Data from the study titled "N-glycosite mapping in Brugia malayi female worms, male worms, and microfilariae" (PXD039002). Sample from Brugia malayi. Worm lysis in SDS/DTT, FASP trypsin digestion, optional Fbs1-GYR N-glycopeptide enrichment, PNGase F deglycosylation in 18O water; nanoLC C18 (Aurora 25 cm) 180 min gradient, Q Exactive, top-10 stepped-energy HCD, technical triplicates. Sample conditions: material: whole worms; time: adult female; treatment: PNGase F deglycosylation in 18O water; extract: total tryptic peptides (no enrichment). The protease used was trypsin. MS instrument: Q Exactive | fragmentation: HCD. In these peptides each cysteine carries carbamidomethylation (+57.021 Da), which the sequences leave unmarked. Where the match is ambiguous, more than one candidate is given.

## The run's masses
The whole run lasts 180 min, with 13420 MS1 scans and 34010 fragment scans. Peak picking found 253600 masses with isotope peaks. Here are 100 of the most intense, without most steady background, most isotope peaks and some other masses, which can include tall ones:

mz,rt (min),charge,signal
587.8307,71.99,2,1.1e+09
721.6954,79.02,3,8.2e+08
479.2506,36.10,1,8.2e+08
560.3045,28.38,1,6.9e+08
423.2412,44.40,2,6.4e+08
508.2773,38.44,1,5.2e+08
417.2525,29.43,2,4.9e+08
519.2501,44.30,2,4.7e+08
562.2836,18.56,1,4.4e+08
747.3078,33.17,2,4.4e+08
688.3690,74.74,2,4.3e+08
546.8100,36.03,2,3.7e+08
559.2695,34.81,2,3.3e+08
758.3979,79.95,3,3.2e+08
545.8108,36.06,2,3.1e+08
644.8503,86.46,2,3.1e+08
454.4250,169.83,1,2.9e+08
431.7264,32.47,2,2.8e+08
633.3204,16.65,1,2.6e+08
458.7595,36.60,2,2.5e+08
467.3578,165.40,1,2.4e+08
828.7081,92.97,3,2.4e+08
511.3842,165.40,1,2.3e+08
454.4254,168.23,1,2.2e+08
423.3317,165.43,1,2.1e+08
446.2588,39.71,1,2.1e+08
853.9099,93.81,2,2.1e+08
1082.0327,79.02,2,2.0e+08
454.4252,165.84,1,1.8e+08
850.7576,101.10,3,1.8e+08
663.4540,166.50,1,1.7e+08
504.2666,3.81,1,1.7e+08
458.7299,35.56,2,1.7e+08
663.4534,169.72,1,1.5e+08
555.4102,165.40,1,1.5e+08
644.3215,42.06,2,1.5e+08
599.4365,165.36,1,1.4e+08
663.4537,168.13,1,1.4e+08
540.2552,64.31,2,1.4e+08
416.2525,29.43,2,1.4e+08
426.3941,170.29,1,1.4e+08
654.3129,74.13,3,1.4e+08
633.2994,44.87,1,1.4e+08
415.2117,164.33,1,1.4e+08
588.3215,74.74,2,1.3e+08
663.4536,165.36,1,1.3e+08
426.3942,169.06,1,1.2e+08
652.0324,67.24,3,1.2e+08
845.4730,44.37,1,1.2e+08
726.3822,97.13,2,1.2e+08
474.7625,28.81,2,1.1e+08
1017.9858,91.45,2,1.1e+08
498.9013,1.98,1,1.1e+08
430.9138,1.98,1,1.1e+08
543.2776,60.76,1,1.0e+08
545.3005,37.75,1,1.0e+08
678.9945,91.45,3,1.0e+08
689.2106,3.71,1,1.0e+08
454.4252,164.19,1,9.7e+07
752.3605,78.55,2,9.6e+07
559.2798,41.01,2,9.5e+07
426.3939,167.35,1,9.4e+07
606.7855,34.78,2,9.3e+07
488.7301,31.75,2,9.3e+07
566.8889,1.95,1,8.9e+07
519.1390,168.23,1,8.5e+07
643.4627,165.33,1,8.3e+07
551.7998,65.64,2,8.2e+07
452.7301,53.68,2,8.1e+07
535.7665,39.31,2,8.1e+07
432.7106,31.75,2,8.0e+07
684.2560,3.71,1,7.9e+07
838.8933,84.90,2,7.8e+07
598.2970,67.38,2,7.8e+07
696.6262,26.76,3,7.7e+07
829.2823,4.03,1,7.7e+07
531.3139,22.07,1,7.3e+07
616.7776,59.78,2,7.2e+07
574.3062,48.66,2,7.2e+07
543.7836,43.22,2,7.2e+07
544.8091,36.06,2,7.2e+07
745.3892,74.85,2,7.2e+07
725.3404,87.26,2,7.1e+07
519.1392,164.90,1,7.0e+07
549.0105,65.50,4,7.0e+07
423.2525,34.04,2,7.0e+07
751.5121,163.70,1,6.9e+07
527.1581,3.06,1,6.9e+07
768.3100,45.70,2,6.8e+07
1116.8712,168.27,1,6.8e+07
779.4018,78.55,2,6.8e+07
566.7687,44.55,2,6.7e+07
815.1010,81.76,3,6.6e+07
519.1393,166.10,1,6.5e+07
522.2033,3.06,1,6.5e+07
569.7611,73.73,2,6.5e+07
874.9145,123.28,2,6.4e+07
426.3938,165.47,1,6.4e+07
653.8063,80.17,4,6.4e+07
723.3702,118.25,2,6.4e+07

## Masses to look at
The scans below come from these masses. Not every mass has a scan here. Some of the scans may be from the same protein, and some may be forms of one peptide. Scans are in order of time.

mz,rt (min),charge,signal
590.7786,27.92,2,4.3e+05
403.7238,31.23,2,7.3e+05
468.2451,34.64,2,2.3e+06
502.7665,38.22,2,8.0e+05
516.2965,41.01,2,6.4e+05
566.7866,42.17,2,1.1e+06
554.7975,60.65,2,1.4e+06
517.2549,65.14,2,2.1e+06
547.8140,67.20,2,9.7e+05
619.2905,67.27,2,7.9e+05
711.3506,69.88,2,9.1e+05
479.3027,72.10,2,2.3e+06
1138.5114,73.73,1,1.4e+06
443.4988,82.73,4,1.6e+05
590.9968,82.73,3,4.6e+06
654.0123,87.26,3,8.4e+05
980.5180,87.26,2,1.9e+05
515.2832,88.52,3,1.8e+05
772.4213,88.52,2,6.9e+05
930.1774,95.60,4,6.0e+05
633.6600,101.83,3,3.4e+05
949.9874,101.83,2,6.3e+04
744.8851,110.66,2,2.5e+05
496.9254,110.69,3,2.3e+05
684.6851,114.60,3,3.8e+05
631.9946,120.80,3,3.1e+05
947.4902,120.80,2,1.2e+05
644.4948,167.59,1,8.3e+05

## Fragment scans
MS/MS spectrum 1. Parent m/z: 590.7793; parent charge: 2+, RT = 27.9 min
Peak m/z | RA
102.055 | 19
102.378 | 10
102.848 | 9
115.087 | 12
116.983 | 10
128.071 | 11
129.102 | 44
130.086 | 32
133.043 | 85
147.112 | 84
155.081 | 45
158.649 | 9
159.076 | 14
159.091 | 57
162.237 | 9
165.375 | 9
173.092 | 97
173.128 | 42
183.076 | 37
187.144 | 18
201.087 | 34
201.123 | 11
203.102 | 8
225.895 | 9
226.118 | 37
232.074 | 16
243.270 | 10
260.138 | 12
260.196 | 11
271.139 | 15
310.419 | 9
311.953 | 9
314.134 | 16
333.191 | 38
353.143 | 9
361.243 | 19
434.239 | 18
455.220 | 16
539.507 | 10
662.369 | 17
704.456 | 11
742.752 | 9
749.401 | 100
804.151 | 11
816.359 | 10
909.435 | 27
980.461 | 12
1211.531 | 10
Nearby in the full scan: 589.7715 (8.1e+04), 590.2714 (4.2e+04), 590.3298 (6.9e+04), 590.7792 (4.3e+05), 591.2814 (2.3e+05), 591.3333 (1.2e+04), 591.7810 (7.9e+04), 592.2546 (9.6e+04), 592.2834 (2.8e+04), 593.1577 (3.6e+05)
Marked peaks:
ion	m/z
y7	749.401
a2	173.092
imm C(cam)	133.043
y1	147.112
y1-H2O	129.102
b2-H2O	183.076
b2	201.087
y1-NH3	130.086
y8	909.435
a1	102.055
y3	361.243
y6	662.369
y8^2	455.220
int(AC)	232.074
int(SA)	159.076
y9	980.461
y2	260.196
Possible peptides: {"EAACSATETIK": "99%"}

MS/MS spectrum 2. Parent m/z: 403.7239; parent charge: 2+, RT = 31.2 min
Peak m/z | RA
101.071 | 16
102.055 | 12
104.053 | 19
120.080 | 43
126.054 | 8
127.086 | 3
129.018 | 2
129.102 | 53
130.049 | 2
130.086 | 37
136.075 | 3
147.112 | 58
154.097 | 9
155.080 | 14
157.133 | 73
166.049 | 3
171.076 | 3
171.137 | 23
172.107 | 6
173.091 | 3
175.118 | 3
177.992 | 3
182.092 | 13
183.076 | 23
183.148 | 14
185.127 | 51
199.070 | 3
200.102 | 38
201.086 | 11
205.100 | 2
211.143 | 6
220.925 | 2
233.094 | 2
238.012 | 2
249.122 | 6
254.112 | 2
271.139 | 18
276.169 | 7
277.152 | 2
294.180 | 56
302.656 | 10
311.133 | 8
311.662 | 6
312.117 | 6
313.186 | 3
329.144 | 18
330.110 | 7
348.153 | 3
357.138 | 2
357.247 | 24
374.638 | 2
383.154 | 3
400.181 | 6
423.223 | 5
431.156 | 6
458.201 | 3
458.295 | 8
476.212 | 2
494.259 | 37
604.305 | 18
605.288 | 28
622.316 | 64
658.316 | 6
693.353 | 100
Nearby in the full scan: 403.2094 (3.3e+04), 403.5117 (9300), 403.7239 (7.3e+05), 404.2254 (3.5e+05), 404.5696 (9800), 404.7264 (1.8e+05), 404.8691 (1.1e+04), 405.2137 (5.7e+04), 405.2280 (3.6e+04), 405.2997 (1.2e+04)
Marked peaks:
ion	m/z
y6	693.353
a2	157.133
y5	622.316
y1	147.112
y2	294.180
y1-H2O	129.102
b2	185.127
imm F	120.080
int(AQ)	200.102
y1-NH3	130.086
y4	494.259
y5-NH3	605.288
int(AE-H2O)	183.076
int(QAE)	329.144
int(AQA)	271.139
y5-H2O	604.305
imm Q	101.071
imm E	102.055
int(AE)	201.086
y5-H2O^2	302.656
int(QAE-H2O)	311.133
y2-H2O	276.169
y5^2	311.662
int(AQAE)	400.181
int(AQ-CO)	172.107
y3	423.223
b3	313.186
int(AEF)	348.153
int(AE-CO)	173.091
int(QAEF)	476.212
y2-NH3	277.152
Possible peptides: {"IAQAEFK": "99%"}

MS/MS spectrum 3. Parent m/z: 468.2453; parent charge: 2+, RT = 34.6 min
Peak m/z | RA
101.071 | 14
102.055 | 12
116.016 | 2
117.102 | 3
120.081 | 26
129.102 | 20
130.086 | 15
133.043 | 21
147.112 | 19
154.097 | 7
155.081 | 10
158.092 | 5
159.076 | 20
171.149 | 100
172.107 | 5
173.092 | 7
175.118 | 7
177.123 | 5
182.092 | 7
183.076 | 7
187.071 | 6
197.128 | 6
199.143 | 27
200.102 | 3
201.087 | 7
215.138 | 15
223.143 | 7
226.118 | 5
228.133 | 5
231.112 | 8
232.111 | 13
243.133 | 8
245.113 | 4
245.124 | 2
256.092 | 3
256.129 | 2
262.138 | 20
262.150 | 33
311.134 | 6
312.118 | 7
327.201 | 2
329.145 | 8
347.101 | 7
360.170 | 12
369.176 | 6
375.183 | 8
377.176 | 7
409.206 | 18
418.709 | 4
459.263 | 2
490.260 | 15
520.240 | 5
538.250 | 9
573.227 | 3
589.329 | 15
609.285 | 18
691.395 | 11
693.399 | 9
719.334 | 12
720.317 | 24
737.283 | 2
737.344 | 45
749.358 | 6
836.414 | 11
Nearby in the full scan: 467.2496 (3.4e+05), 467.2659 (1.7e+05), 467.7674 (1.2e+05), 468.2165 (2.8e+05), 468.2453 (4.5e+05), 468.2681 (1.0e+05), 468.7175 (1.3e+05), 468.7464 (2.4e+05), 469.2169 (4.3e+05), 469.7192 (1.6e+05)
Marked peaks:
ion	m/z
a2	171.149
y6	737.344
b2	199.143
imm F	120.081
y6-NH3	720.317
y2	262.138
y1-H2O	129.102
y1	147.112
y3	409.206
y5	609.285
y1-NH3	130.086
imm Q	101.071
y6-H2O^2	360.170
y6-H2O	719.334
imm E	102.055
y7	836.414
y4	538.250
int(QAE)	329.145
int(AE-CO)	173.092
int(AE-H2O)	183.076
int(AE)	201.087
y6^2	369.176
int(QAE-H2O)	311.134
int(QA-CO)	172.107
int(VQ)	228.133
y4-H2O	520.240
y7^2	418.709
y2-NH3	245.113
int(QA)	200.102
b3	327.201
Possible peptides: {"VVQAEFDK": "99%"}

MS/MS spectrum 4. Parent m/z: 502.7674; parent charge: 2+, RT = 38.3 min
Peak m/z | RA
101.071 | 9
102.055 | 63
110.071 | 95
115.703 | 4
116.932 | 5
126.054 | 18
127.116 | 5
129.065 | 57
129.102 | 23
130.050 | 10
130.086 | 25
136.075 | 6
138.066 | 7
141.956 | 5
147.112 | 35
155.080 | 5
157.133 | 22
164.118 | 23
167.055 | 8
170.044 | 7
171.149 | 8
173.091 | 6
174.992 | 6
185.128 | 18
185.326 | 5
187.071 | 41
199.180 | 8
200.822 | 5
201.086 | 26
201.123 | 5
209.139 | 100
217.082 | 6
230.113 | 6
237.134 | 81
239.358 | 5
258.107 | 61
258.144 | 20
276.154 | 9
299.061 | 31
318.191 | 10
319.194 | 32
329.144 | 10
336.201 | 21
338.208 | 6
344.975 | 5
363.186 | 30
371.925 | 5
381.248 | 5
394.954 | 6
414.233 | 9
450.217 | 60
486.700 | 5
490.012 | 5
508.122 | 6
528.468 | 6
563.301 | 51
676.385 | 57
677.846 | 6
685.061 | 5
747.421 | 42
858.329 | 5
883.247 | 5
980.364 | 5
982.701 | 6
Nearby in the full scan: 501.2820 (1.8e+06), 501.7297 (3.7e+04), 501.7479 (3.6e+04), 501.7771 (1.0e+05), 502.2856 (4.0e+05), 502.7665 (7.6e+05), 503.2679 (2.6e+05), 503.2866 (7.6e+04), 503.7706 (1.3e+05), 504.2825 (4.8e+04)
Marked peaks:
ion	m/z
imm E	102.055
b3	258.107
y4	450.217
b2	129.065
y6	676.385
y5	563.301
y7	747.421
y1	147.112
y3	363.186
y1-NH3	130.086
y1-H2O	129.102
y2-H2O	258.144
b4	329.144
y2	276.154
a2	101.071
a3	230.113
Possible peptides: {"AGEALLSSEK": "99%"}

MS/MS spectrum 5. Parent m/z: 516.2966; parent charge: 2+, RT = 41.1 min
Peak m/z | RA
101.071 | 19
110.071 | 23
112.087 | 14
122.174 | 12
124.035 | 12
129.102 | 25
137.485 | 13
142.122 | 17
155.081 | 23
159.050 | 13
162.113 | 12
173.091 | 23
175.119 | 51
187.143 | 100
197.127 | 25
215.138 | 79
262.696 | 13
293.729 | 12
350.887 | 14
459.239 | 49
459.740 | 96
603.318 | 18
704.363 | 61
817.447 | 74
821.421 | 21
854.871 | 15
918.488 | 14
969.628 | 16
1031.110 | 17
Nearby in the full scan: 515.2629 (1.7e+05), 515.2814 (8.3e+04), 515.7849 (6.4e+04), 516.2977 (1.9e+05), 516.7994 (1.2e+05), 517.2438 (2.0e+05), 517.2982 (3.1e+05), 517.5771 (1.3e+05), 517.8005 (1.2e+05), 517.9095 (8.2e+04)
Marked peaks:
ion	m/z
a2	187.143
b2	215.138
y7	817.447
y6	704.363
y1	175.119
b2-H2O	197.127
imm Q	101.071
y5	603.318
y8	918.488
imm R-NH3	112.087
Possible peptides: {"ITLTSQNVR": "99%"}

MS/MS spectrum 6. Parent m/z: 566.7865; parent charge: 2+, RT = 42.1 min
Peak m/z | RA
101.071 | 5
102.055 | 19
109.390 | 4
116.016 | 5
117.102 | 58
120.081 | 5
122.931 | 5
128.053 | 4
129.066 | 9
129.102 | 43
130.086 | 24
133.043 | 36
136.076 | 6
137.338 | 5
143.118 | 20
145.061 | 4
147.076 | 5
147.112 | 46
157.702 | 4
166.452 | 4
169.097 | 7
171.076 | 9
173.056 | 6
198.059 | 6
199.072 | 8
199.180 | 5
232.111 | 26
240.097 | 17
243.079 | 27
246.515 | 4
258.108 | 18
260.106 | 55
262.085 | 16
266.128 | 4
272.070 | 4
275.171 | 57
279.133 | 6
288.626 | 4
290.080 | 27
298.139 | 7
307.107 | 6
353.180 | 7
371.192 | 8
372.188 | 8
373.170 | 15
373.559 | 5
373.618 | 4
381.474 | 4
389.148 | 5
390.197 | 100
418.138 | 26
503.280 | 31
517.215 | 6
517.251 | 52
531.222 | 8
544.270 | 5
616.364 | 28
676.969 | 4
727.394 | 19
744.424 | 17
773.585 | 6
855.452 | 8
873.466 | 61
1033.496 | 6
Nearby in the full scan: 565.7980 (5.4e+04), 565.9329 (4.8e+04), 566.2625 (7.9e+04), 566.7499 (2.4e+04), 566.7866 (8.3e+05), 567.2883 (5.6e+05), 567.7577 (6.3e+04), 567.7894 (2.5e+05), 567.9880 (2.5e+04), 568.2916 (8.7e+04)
Marked peaks:
ion	m/z
y4	390.197
y8	873.466
y3	275.171
b2	260.106
y9^2	517.251
y1	147.112
y1-H2O	129.102
imm C(cam)	133.043
y5	503.280
y6	616.364
int(CE)	290.080
int(CEQ)	418.138
a2	232.111
y1-NH3	130.086
y7-NH3	727.394
imm E	102.055
int(EQ)	258.108
int(EQ-H2O)	240.097
y7	744.424
int(CE-CO)	262.085
y4-NH3	373.170
int(GA)	129.066
int(EQL)	371.192
int(CEQL)	531.222
y8-H2O	855.452
y4-H2O	372.188
int(EQL-H2O)	353.180
int(N(deam)G)	173.056
y9	1033.496
imm Q	101.071
b3	389.148
int(N(deam)G-CO)	145.061
int(CE-H2O)	272.070
Possible peptides: {"VCEQLIN(deam)GAK": "99%"}

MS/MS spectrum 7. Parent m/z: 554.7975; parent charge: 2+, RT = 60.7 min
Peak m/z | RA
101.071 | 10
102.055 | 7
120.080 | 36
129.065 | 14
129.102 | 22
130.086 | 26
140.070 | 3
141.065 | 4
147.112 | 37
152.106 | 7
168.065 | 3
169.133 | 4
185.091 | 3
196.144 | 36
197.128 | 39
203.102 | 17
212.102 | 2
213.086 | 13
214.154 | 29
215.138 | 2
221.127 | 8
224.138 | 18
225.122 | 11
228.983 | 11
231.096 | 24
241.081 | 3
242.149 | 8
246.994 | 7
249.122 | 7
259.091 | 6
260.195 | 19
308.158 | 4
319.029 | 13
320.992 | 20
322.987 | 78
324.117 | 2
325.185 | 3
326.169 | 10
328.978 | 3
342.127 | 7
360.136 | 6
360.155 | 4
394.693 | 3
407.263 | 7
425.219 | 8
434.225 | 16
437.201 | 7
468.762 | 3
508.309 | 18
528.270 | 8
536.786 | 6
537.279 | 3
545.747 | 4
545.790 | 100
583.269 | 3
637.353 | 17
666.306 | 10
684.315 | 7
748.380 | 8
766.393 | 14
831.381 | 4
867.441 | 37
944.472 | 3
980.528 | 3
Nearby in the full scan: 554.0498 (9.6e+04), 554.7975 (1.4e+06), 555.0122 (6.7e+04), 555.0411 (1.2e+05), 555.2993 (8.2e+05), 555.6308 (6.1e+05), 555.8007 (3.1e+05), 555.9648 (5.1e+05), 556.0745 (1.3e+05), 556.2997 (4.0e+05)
Marked peaks:
ion	m/z
parent-H2O^2	545.790
int(LT-H2O)	197.128
y1	147.112
y7	867.441
imm F	120.080
a2	214.154
y1-NH3	130.086
int(TE)	231.096
y1-H2O	129.102
y2	260.195
y4	508.309
b2-H2O	224.138
int(TE-CO)	203.102
y5	637.353
y7^2	434.225
y6	766.393
int(TE-H2O)	213.086
b2-NH3	225.122
a1	101.071
b3-NH3	326.169
b2	242.149
int(TF-CO)	221.127
y6-H2O	748.380
y7-H2O^2	425.219
y3	407.263
b6-H2O	684.315
imm E	102.055
int(TF)	249.122
int(TEE-H2O)	342.127
int(TEE)	360.136
int(EE)	259.091
b7-H2O	831.381
b5-H2O	583.269
b3-H2O	325.185
int(EE-H2O)	241.081
y8	980.528
b8-H2O	944.472
int(LT)	215.138
Possible peptides: {"QLTEETFLK": "99%"}

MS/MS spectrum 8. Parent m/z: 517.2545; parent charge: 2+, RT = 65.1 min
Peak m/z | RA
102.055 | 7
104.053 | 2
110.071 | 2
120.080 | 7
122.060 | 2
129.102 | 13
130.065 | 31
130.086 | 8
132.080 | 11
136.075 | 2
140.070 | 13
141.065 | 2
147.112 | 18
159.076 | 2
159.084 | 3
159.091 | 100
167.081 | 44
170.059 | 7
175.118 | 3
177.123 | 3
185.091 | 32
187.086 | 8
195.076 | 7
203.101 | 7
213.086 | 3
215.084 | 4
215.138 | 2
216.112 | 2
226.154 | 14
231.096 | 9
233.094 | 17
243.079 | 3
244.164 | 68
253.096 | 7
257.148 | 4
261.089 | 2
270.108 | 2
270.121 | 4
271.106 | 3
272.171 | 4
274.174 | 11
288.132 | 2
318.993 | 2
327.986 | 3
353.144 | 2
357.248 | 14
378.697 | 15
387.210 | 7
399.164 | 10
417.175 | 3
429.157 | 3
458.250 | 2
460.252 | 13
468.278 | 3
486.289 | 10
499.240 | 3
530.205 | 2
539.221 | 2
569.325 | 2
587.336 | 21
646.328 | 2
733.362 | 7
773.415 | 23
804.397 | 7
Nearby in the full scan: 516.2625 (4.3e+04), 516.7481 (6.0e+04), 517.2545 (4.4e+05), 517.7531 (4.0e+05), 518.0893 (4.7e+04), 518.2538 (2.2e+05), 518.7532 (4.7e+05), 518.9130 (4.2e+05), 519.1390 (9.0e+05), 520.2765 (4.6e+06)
Marked peaks:
ion	m/z
imm W	159.091
y2	244.164
y6	773.415
y5	587.336
y1	147.112
a2	233.094
y6-NH3^2	378.697
y2-H2O	226.154
y3	357.248
y1-H2O	129.102
y4	486.289
int(WTE-H2O)	399.164
int(TE)	231.096
y1-NH3	130.086
a1	102.055
y6^2	387.210
int(TE-CO)	203.101
int(WT-H2O)	270.121
int(TE-H2O)	213.086
b2-H2O	243.079
int(WTE)	417.175
b3-H2O	429.157
y4-H2O	468.278
b4-H2O	530.205
y5-H2O	569.325
int(WT)	288.132
b2	261.089
imm M	104.053
Possible peptides: {"EMWTELPK": "99%"}

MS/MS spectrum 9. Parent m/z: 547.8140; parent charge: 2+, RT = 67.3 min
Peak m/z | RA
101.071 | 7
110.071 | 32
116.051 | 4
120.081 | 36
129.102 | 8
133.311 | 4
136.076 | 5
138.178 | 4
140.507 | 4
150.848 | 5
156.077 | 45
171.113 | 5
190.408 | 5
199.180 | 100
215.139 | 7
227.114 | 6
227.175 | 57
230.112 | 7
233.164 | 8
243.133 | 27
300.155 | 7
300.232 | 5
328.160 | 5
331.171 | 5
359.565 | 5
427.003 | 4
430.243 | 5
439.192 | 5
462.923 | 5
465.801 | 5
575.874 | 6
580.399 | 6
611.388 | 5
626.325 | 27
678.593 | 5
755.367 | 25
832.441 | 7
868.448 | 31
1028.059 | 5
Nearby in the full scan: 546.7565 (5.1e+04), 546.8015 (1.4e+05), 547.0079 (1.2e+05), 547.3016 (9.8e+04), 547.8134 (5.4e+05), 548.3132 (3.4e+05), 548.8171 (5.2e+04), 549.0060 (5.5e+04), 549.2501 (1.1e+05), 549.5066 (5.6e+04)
Marked peaks:
ion	m/z
a2	199.180
b2	227.175
y1	156.077
imm H	110.071
y8	868.448
y6	626.325
int(LE)	243.133
y7	755.367
int(LEG)	300.155
imm Q	101.071
int(LE-CO)	215.139
int(QT)	230.112
y2	227.114
int(GI)	171.113
y3	328.160
y4-NH3	439.192
Possible peptides: {"LLLEGIQTAH": "99%"}

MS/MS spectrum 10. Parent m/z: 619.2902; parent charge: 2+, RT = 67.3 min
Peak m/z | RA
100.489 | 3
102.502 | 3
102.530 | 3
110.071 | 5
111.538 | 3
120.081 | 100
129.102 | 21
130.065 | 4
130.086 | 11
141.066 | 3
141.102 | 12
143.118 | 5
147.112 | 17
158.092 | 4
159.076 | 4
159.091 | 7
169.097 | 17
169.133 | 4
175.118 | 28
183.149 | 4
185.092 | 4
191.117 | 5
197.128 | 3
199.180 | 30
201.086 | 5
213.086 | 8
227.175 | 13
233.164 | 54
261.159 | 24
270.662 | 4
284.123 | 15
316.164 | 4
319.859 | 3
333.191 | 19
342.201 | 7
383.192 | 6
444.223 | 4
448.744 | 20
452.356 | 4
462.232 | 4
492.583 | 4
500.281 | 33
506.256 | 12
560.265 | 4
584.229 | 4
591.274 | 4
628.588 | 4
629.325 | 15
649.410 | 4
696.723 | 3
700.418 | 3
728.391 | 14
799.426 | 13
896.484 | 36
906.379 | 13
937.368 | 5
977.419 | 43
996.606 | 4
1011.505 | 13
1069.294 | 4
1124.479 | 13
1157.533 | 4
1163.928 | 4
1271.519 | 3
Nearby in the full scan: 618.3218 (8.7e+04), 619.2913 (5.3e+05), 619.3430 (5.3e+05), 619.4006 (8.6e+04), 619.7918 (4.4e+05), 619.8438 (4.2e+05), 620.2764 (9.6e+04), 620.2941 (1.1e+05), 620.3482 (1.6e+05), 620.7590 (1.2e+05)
Marked peaks:
ion	m/z
imm F	120.081
a2	233.164
y8	977.419
b2	261.159
y1-H2O	129.102
y2	333.191
y1	147.112
y7	906.379
y9	1124.479
y1-NH3	130.086
imm W	159.091
int(AE)	201.086
y3-H2O	444.223
y4	591.274
y2-NH3	316.164
y3	462.232
Possible peptides: {"LFADAEEEWK": "99%"}

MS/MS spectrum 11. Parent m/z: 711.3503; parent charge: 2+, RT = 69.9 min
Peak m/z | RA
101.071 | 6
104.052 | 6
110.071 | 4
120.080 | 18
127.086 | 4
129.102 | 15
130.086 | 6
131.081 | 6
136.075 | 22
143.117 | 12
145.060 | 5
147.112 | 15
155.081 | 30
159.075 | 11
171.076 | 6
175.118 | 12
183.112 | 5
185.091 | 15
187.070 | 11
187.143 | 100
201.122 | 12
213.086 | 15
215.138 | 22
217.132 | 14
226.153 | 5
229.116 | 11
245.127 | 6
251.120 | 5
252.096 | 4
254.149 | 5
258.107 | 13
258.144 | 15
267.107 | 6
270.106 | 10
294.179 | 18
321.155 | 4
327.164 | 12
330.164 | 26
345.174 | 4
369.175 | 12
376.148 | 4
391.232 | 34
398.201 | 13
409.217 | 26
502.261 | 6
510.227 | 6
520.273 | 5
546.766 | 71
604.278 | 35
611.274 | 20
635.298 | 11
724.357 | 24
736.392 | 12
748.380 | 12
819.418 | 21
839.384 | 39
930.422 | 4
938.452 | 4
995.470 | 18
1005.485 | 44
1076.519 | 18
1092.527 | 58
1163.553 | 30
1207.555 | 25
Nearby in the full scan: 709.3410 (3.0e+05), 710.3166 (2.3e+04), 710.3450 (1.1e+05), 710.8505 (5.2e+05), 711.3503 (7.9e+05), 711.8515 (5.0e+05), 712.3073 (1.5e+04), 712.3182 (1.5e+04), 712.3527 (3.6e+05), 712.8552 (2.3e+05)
Marked peaks:
ion	m/z
a2	187.143
y10^2	546.766
y10	1092.527
y7	839.384
y11^2	604.278
int(PG)	155.081
b3	330.164
y3	409.217
y11	1207.555
y6	724.357
imm Y	136.075
b2	215.138
y5	611.274
y9	995.470
int(DP-CO)	185.091
int(DP)	213.086
int(LS)	201.122
int(DPGV)	369.175
y1	175.118
int(ID)	229.116
int(DA-CO)	159.075
int(DA)	187.070
int(DPG)	270.106
int(LS-H2O)	183.112
int(PGV)	254.149
y2-NH3	321.155
int(PG-CO)	127.086
y8	938.452
Possible peptides: {"TIDPGVDLSDAYR": "99%"}
Looks chimeric with: SGISAGEALDEPFK [z=2] - b2 145.060, y1 147.112, b3 258.144, y2 294.179, b4 345.174, y3 391.232, y4 520.273, y5 635.298, y6 748.380, y7 819.418, y9 1005.485, y10 1076.519, y11 1163.553

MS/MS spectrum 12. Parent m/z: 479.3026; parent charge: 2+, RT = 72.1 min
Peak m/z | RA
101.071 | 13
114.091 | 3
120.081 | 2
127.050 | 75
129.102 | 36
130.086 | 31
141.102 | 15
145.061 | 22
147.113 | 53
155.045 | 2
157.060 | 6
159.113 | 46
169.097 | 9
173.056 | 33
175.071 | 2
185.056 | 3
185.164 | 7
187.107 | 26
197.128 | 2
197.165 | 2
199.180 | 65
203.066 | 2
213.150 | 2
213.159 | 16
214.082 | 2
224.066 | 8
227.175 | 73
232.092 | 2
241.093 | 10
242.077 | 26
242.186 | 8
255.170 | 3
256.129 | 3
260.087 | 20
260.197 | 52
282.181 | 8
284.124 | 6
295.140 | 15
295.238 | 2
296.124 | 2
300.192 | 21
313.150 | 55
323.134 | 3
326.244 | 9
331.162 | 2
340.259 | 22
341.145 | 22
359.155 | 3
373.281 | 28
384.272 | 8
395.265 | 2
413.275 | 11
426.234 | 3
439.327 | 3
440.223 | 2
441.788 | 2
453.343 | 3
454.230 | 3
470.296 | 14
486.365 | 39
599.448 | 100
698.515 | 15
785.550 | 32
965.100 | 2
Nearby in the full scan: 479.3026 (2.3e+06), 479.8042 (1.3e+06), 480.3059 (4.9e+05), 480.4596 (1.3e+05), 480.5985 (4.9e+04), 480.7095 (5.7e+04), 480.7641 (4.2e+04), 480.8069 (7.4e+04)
Marked peaks:
ion	m/z
y5	599.448
int(II)	227.175
int(II-CO)	199.180
y1	147.113
y2	260.197
int(SV-CO)	159.113
y4	486.365
y1-H2O	129.102
b2	173.056
y7	785.550
y1-NH3	130.086
y3	373.281
int(SV)	187.107
b3-H2O	242.077
a2	145.061
b4-H2O	341.145
int(III)	340.259
int(SVI)	300.192
b3	260.087
int(VI)	213.159
y6	698.515
parent-H2O^2	470.296
int(SVII)	413.275
int(SV-H2O)	169.097
int(VII)	326.244
y7-H2O^2	384.272
y2-H2O	242.186
int(SVI-H2O)	282.181
int(VI-CO)	185.164
int(DS-H2O)	185.056
b4	359.155
int(VIII)	439.327
b5-H2O	454.230
int(IIIL)	453.343
a4	331.162
a3	232.092
b2-H2O	155.045
y8-H2O^2	441.788
int(DS-CO)	175.071
int(DS)	203.066
Possible peptides: {"GDSVIIILK": "99%"}

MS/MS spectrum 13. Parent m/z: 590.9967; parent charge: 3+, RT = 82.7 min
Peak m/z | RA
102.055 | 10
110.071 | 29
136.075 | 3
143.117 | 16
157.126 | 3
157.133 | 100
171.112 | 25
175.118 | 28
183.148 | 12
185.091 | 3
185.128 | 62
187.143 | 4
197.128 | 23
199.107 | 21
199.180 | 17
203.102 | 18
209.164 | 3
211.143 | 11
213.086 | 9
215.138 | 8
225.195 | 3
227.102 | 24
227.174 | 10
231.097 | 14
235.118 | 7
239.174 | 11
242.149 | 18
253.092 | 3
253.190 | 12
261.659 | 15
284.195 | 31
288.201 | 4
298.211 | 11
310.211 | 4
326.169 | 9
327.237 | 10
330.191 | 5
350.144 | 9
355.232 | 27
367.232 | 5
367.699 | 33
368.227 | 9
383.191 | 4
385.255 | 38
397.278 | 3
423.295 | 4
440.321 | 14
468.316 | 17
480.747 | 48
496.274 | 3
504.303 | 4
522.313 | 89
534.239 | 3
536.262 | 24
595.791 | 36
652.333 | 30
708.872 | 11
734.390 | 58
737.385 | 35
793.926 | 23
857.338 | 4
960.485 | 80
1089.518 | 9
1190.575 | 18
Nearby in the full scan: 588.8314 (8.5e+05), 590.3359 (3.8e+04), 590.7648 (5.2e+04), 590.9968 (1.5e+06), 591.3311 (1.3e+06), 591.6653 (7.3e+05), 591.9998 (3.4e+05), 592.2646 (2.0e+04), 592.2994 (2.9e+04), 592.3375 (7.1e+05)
Marked peaks:
ion	m/z
a2	157.133
y4	522.313
y8	960.485
b2	185.128
y6	734.390
y8^2	480.747
y3	385.255
y10^2	595.791
y13^2	737.385
y6^2	367.699
int(LLG)	284.195
y11^2	652.333
imm H	110.071
y1	175.118
b4	355.232
int(LG)	171.112
int(EP)	227.102
y9-H2O^2	536.262
int(IT-H2O)	197.128
y14^2	793.926
int(EP-CO)	199.107
y10	1190.575
int(TE-CO)	203.102
b5	468.316
int(LL-CO)	199.180
int(LG-CO)	143.117
y4^2	261.659
int(TE)	231.097
a5	440.321
int(PL-CO)	183.148
b3	298.211
int(PL)	211.143
y12^2	708.872
a4	327.237
int(LL)	227.174
imm E	102.055
int(PDH)	350.144
int(PD)	213.086
y3-NH3	368.227
y9	1089.518
int(IT)	215.138
int(HP)	235.118
int(IT-CO)	187.143
y2	288.201
y4-H2O	504.303
int(DH)	253.092
int(PD-CO)	185.091
int(LLGL)	397.278
Possible peptides: {"ALLGLITEPEPDHPLR": "99%"}

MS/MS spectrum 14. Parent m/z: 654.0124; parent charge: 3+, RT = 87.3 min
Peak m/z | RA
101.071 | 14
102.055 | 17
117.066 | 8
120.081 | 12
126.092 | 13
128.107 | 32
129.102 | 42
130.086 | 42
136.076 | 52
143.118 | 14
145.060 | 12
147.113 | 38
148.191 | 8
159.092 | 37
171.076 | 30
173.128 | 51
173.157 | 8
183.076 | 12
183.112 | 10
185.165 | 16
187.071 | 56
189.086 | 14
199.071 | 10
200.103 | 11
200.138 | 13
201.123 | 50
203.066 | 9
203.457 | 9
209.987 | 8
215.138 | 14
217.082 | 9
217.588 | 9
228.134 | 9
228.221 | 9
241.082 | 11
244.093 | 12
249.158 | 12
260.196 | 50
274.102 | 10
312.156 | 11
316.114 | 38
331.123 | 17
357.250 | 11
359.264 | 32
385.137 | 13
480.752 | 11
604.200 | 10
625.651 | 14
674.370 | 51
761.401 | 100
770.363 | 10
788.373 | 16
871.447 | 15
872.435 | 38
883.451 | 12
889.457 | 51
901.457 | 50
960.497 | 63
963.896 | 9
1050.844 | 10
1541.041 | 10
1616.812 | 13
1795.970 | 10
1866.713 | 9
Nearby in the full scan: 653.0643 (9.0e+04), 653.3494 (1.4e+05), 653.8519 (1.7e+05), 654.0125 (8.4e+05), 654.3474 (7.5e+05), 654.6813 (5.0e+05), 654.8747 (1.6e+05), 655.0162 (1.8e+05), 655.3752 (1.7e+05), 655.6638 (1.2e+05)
Marked peaks:
ion	m/z
y7	761.401
y9	960.497
int(GE)	187.071
y6	674.370
y8	889.457
a2	173.128
y2	260.196
b2	201.123
b9	901.457
y1-H2O	129.102
y1-NH3	130.086
y8-NH3	872.435
y1	147.113
int(GEE)	316.114
y3	359.264
int(TS-H2O)	171.076
imm E	102.055
int(SEN)	331.123
b8	788.373
y8-H2O	871.447
int(TS)	189.086
imm Q	101.071
int(NI-CO)	200.138
int(EN)	244.093
int(SG)	145.060
b9-H2O	883.451
int(AQ)	200.103
y9^2	480.752
b8-H2O	770.363
int(SE-H2O)	199.071
b2-H2O	183.112
int(SGE)	274.102
int(NI)	228.134
int(SE)	217.082
int(SG-CO)	117.066
Possible peptides: {"VTSENISGLVAQSGEEVLK": "99%"}

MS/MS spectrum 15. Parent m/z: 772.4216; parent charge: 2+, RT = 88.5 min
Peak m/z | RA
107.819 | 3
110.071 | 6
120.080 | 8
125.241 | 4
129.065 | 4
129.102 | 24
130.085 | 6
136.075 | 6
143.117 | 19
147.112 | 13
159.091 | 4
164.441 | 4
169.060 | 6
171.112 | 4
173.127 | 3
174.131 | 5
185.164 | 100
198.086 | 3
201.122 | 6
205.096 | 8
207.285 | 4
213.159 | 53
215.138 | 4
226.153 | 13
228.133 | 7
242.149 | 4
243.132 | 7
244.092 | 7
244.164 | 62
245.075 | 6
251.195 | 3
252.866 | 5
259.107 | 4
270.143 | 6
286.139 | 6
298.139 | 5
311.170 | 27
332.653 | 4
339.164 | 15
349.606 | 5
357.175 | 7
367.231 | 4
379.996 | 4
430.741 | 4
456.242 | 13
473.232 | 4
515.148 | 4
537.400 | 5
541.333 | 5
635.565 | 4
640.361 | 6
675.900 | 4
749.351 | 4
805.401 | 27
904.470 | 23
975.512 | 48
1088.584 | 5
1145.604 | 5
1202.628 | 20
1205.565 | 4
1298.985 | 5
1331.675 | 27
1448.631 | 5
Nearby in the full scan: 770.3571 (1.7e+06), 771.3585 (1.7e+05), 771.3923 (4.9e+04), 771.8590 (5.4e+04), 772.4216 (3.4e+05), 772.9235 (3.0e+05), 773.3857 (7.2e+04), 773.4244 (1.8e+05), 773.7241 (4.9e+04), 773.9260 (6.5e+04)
Marked peaks:
ion	m/z
a2	185.164
y2	244.164
b2	213.159
y9	975.512
y7	805.401
y13	1331.675
y1-H2O	129.102
y8	904.470
y12	1202.628
int(GI-CO)	143.117
y2-H2O	226.153
y1	147.112
b5	456.242
int(FG)	205.096
imm F	120.080
int(IEGG)	357.175
int(EGG)	244.092
int(GGI)	228.133
int(IE)	243.132
int(DE)	245.075
int(AVD)	286.139
y1-NH3	130.085
b7	640.361
y11	1145.604
y10	1088.584
int(IE-CO)	215.138
int(GI)	171.112
int(GIA)	242.149
Possible peptides: {"VIEGGIAVDEFGLPK": "99%"}

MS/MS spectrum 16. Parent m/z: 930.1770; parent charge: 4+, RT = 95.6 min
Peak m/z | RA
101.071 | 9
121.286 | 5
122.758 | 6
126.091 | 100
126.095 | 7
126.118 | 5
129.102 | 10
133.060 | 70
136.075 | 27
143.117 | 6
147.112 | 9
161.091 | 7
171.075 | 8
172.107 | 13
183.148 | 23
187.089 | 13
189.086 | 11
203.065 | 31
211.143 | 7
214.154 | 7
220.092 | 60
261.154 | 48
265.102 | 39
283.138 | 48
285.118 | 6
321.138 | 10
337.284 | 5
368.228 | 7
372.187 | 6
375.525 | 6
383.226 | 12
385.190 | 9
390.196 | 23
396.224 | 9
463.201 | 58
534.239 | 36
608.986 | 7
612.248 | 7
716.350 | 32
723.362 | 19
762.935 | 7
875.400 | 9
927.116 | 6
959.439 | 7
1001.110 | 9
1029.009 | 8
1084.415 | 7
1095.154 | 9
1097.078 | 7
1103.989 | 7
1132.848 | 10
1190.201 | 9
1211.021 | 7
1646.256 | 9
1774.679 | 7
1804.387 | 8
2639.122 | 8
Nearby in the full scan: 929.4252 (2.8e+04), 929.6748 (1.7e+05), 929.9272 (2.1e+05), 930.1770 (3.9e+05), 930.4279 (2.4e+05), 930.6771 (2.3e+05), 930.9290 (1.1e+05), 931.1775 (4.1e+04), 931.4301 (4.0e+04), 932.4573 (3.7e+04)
Marked peaks: nothing assigned
Possible peptides: not identified

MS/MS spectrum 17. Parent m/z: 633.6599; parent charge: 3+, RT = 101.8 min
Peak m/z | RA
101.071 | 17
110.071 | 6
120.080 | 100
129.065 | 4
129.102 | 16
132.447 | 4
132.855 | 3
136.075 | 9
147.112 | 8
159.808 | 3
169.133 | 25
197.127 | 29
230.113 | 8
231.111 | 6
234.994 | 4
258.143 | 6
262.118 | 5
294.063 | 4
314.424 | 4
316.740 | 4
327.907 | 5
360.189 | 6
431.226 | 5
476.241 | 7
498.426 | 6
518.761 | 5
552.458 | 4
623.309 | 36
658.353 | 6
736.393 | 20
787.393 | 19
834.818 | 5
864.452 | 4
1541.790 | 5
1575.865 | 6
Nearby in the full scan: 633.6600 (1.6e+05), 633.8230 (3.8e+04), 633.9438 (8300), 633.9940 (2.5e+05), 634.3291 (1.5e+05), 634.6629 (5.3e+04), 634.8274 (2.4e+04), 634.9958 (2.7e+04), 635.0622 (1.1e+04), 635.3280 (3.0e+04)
Marked peaks:
ion	m/z
imm F	120.080
y5	623.309
b2	197.127
a2	169.133
y6	736.393
b7	787.393
imm Q	101.071
y1-H2O	129.102
imm Y	136.075
y1	147.112
y4-NH3^2	230.113
y4	476.241
y2-NH3	258.143
b6	658.353
y6-NH3^2	360.189
int(FN)	262.118
int(PVYA)	431.226
y7	864.452
Possible peptides: {"VPVYAQEFTQIFNSQK": "99%"}

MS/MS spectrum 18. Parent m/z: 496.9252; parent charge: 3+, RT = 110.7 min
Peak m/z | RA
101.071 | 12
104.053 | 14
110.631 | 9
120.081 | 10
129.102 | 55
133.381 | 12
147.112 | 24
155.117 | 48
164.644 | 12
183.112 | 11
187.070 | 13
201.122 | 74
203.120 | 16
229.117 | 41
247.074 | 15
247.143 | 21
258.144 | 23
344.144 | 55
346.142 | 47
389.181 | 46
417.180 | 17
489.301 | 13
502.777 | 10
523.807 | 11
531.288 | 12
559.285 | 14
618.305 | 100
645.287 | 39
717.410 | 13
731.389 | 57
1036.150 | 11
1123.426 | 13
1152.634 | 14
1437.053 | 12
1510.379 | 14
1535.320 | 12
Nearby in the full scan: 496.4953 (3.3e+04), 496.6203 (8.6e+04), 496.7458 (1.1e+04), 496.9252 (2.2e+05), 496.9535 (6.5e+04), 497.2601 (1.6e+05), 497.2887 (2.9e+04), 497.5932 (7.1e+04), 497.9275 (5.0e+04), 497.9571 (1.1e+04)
Marked peaks:
ion	m/z
y5	618.305
y6	731.389
int(LDD)	344.144
y1-H2O	129.102
b3	346.142
a4	389.181
b6	645.287
y1	147.112
y2-NH3	258.144
b4	417.180
a2	203.120
imm M	104.053
imm Q	101.071
Possible peptides: {"VMDAIDILDDLQK": "98%"}

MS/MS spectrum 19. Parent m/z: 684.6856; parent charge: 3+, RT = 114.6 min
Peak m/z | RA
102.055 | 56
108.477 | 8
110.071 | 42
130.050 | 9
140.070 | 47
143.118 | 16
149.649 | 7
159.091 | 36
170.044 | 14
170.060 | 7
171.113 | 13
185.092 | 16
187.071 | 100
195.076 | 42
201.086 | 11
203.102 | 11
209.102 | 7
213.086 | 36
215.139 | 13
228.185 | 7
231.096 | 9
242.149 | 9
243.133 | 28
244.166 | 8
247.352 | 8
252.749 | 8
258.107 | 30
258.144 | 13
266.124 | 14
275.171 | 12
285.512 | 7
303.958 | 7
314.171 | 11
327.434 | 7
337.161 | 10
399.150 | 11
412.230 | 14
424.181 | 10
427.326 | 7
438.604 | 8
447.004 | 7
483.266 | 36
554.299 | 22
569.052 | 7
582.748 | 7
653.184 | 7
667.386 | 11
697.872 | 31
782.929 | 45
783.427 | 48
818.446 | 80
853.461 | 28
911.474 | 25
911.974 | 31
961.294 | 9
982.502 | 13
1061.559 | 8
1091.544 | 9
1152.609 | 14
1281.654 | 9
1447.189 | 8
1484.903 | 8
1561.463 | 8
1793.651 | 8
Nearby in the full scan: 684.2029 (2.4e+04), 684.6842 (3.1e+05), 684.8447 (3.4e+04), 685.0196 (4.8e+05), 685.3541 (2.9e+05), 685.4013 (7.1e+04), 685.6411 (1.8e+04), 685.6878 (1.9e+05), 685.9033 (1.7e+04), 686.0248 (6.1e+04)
Marked peaks:
ion	m/z
int(GE)	187.071
y15^2	818.446
a1	102.055
y14^2+i	783.427
y14^2	782.929
imm H	110.071
imm W	159.091
y4	483.266
b2-H2O	213.086
y17^2+i	911.974
y12^2	697.872
int(GEA)	258.107
int(IE)	243.133
y7	853.461
y17^2	911.474
y5	554.299
int(GL-CO)	143.118
int(HQ)	266.124
y3	412.230
y10	1152.609
int(IE-CO)	215.139
y8	982.502
y2-NH3	258.144
int(GL)	171.113
y2	275.171
y6	667.386
int(EA)	201.086
b4-H2O	399.150
a2	203.102
int(IEA)	314.171
int(AHQ)	337.161
y11	1281.654
int(AGL)	242.149
b2	231.096
int(AH)	209.102
Possible peptides: {"ETGEAGLIEAVEWIAAHQK": "99%"}

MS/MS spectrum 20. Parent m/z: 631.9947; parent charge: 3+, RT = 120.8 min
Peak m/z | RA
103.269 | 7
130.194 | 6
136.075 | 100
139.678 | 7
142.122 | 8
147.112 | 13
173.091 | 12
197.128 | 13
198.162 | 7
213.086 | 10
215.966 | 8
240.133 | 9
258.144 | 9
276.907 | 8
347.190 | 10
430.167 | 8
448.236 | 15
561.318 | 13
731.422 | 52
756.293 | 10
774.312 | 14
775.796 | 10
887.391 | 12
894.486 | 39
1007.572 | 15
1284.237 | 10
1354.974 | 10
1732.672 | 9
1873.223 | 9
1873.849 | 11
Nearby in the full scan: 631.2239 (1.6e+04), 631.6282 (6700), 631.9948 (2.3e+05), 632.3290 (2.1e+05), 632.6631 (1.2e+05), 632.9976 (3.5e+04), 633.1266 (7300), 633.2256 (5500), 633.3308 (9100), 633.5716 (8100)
Marked peaks:
ion	m/z
imm Y	136.075
y7	731.422
y8	894.486
y4	448.236
y9	1007.572
b7	774.312
y1	147.112
b2-H2O	197.128
y5	561.318
b8	887.391
int(TA)	173.091
b7-H2O	756.293
y3	347.190
y2-H2O	258.144
Possible peptides: {"LTEEADDIIYGLLTAEK": "99%"}

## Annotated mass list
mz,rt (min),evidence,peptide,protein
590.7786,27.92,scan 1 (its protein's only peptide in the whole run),EAACSATETIK,Bm382 (rests on one peptide)
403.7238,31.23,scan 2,IAQAEFK,Bma-erp-1
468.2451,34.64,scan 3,VVQAEFDK,Bma-erp-1
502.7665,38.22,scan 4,AGEALLSSEK,bma-xpo-1
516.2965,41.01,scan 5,ITLTSQNVR,bma-rps-20
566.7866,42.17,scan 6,VCEQLIN(deam)GAK,bma-rps-20
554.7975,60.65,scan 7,QLTEETFLK,Bma-erp-1
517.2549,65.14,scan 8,EMWTELPK,bma-snr-4
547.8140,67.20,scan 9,LLLEGIQTAH,Bma-erp-1
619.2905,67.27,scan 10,LFADAEEEWK,Bma-nsf-1
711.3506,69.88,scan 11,TIDPGVDLSDAYR,bma-xpo-1
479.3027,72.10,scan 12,GDSVIIILK,bma-snr-4
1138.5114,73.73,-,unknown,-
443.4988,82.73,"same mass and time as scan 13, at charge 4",ALLGLITEPEPDHPLR,E2 ubiquitin-conjugating enzyme (A0A8L7T8Z8)
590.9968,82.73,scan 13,ALLGLITEPEPDHPLR,E2 ubiquitin-conjugating enzyme (A0A8L7T8Z8)
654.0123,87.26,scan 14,VTSENISGLVAQSGEEVLK,bma-xpo-1
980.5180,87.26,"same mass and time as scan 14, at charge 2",VTSENISGLVAQSGEEVLK,bma-xpo-1
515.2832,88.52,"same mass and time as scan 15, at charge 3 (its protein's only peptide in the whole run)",VIEGGIAVDEFGLPK,bma-vps-60 (rests on one peptide)
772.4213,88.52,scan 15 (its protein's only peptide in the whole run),VIEGGIAVDEFGLPK,bma-vps-60 (rests on one peptide)
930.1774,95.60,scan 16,unknown,-
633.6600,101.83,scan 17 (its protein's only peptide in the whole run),VPVYAQEFTQIFNSQK,Bm3385 (A0A4E9FRZ2) (rests on one peptide)
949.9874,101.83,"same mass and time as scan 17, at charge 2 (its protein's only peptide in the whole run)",VPVYAQEFTQIFNSQK,Bm3385 (A0A4E9FRZ2) (rests on one peptide)
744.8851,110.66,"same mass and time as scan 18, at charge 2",VMDAIDILDDLQK,Serine/threonine-protein phosphatase 2A activator (A0A0J9Y184)
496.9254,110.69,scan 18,VMDAIDILDDLQK,Serine/threonine-protein phosphatase 2A activator (A0A0J9Y184)
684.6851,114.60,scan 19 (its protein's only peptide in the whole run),ETGEAGLIEAVEWIAAHQK,bma-ubxn-1 (rests on one peptide)
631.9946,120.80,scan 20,LTEEADDIIYGLLTAEK,Serine/threonine-protein phosphatase 2A activator (A0A0J9Y184)
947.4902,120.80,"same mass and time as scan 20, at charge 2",LTEEADDIIYGLLTAEK,Serine/threonine-protein phosphatase 2A activator (A0A0J9Y184)
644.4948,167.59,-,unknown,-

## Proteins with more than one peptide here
- Scans 2, 3, 7 and 9: 4 peptides of BMA-ERP-1, isoform f (Bma-erp-1, A0A0J9XVG2). These scans cover residues 107-115, 204-210, 280-287 and 294-303 of its 338 residues.
- Scans 4, 11 and 14: 3 peptides of BMA-XPO-1 (bma-xpo-1, A0A0H5S453). These scans cover residues 10-19, 300-312 and 734-752 of its 1080 residues.
- Scans 5 and 6: 2 peptides of Small ribosomal subunit protein uS10 (bma-rps-20, A0A0K0JRG3). These scans cover residues 23-31 and 36-45 of its 120 residues.
- Scans 8 and 12: 2 peptides of Small nuclear ribonucleoprotein Sm D2 (bma-snr-4, A0A0H5SL87). These scans cover residues 72-79 and 103-111 of its 121 residues.
- Scans 18 and 20: 2 peptides of Serine/threonine-protein phosphatase 2A activator (Bm7078, A0A0J9Y184). These scans cover residues 64-76 and 103-119 of its 333 residues.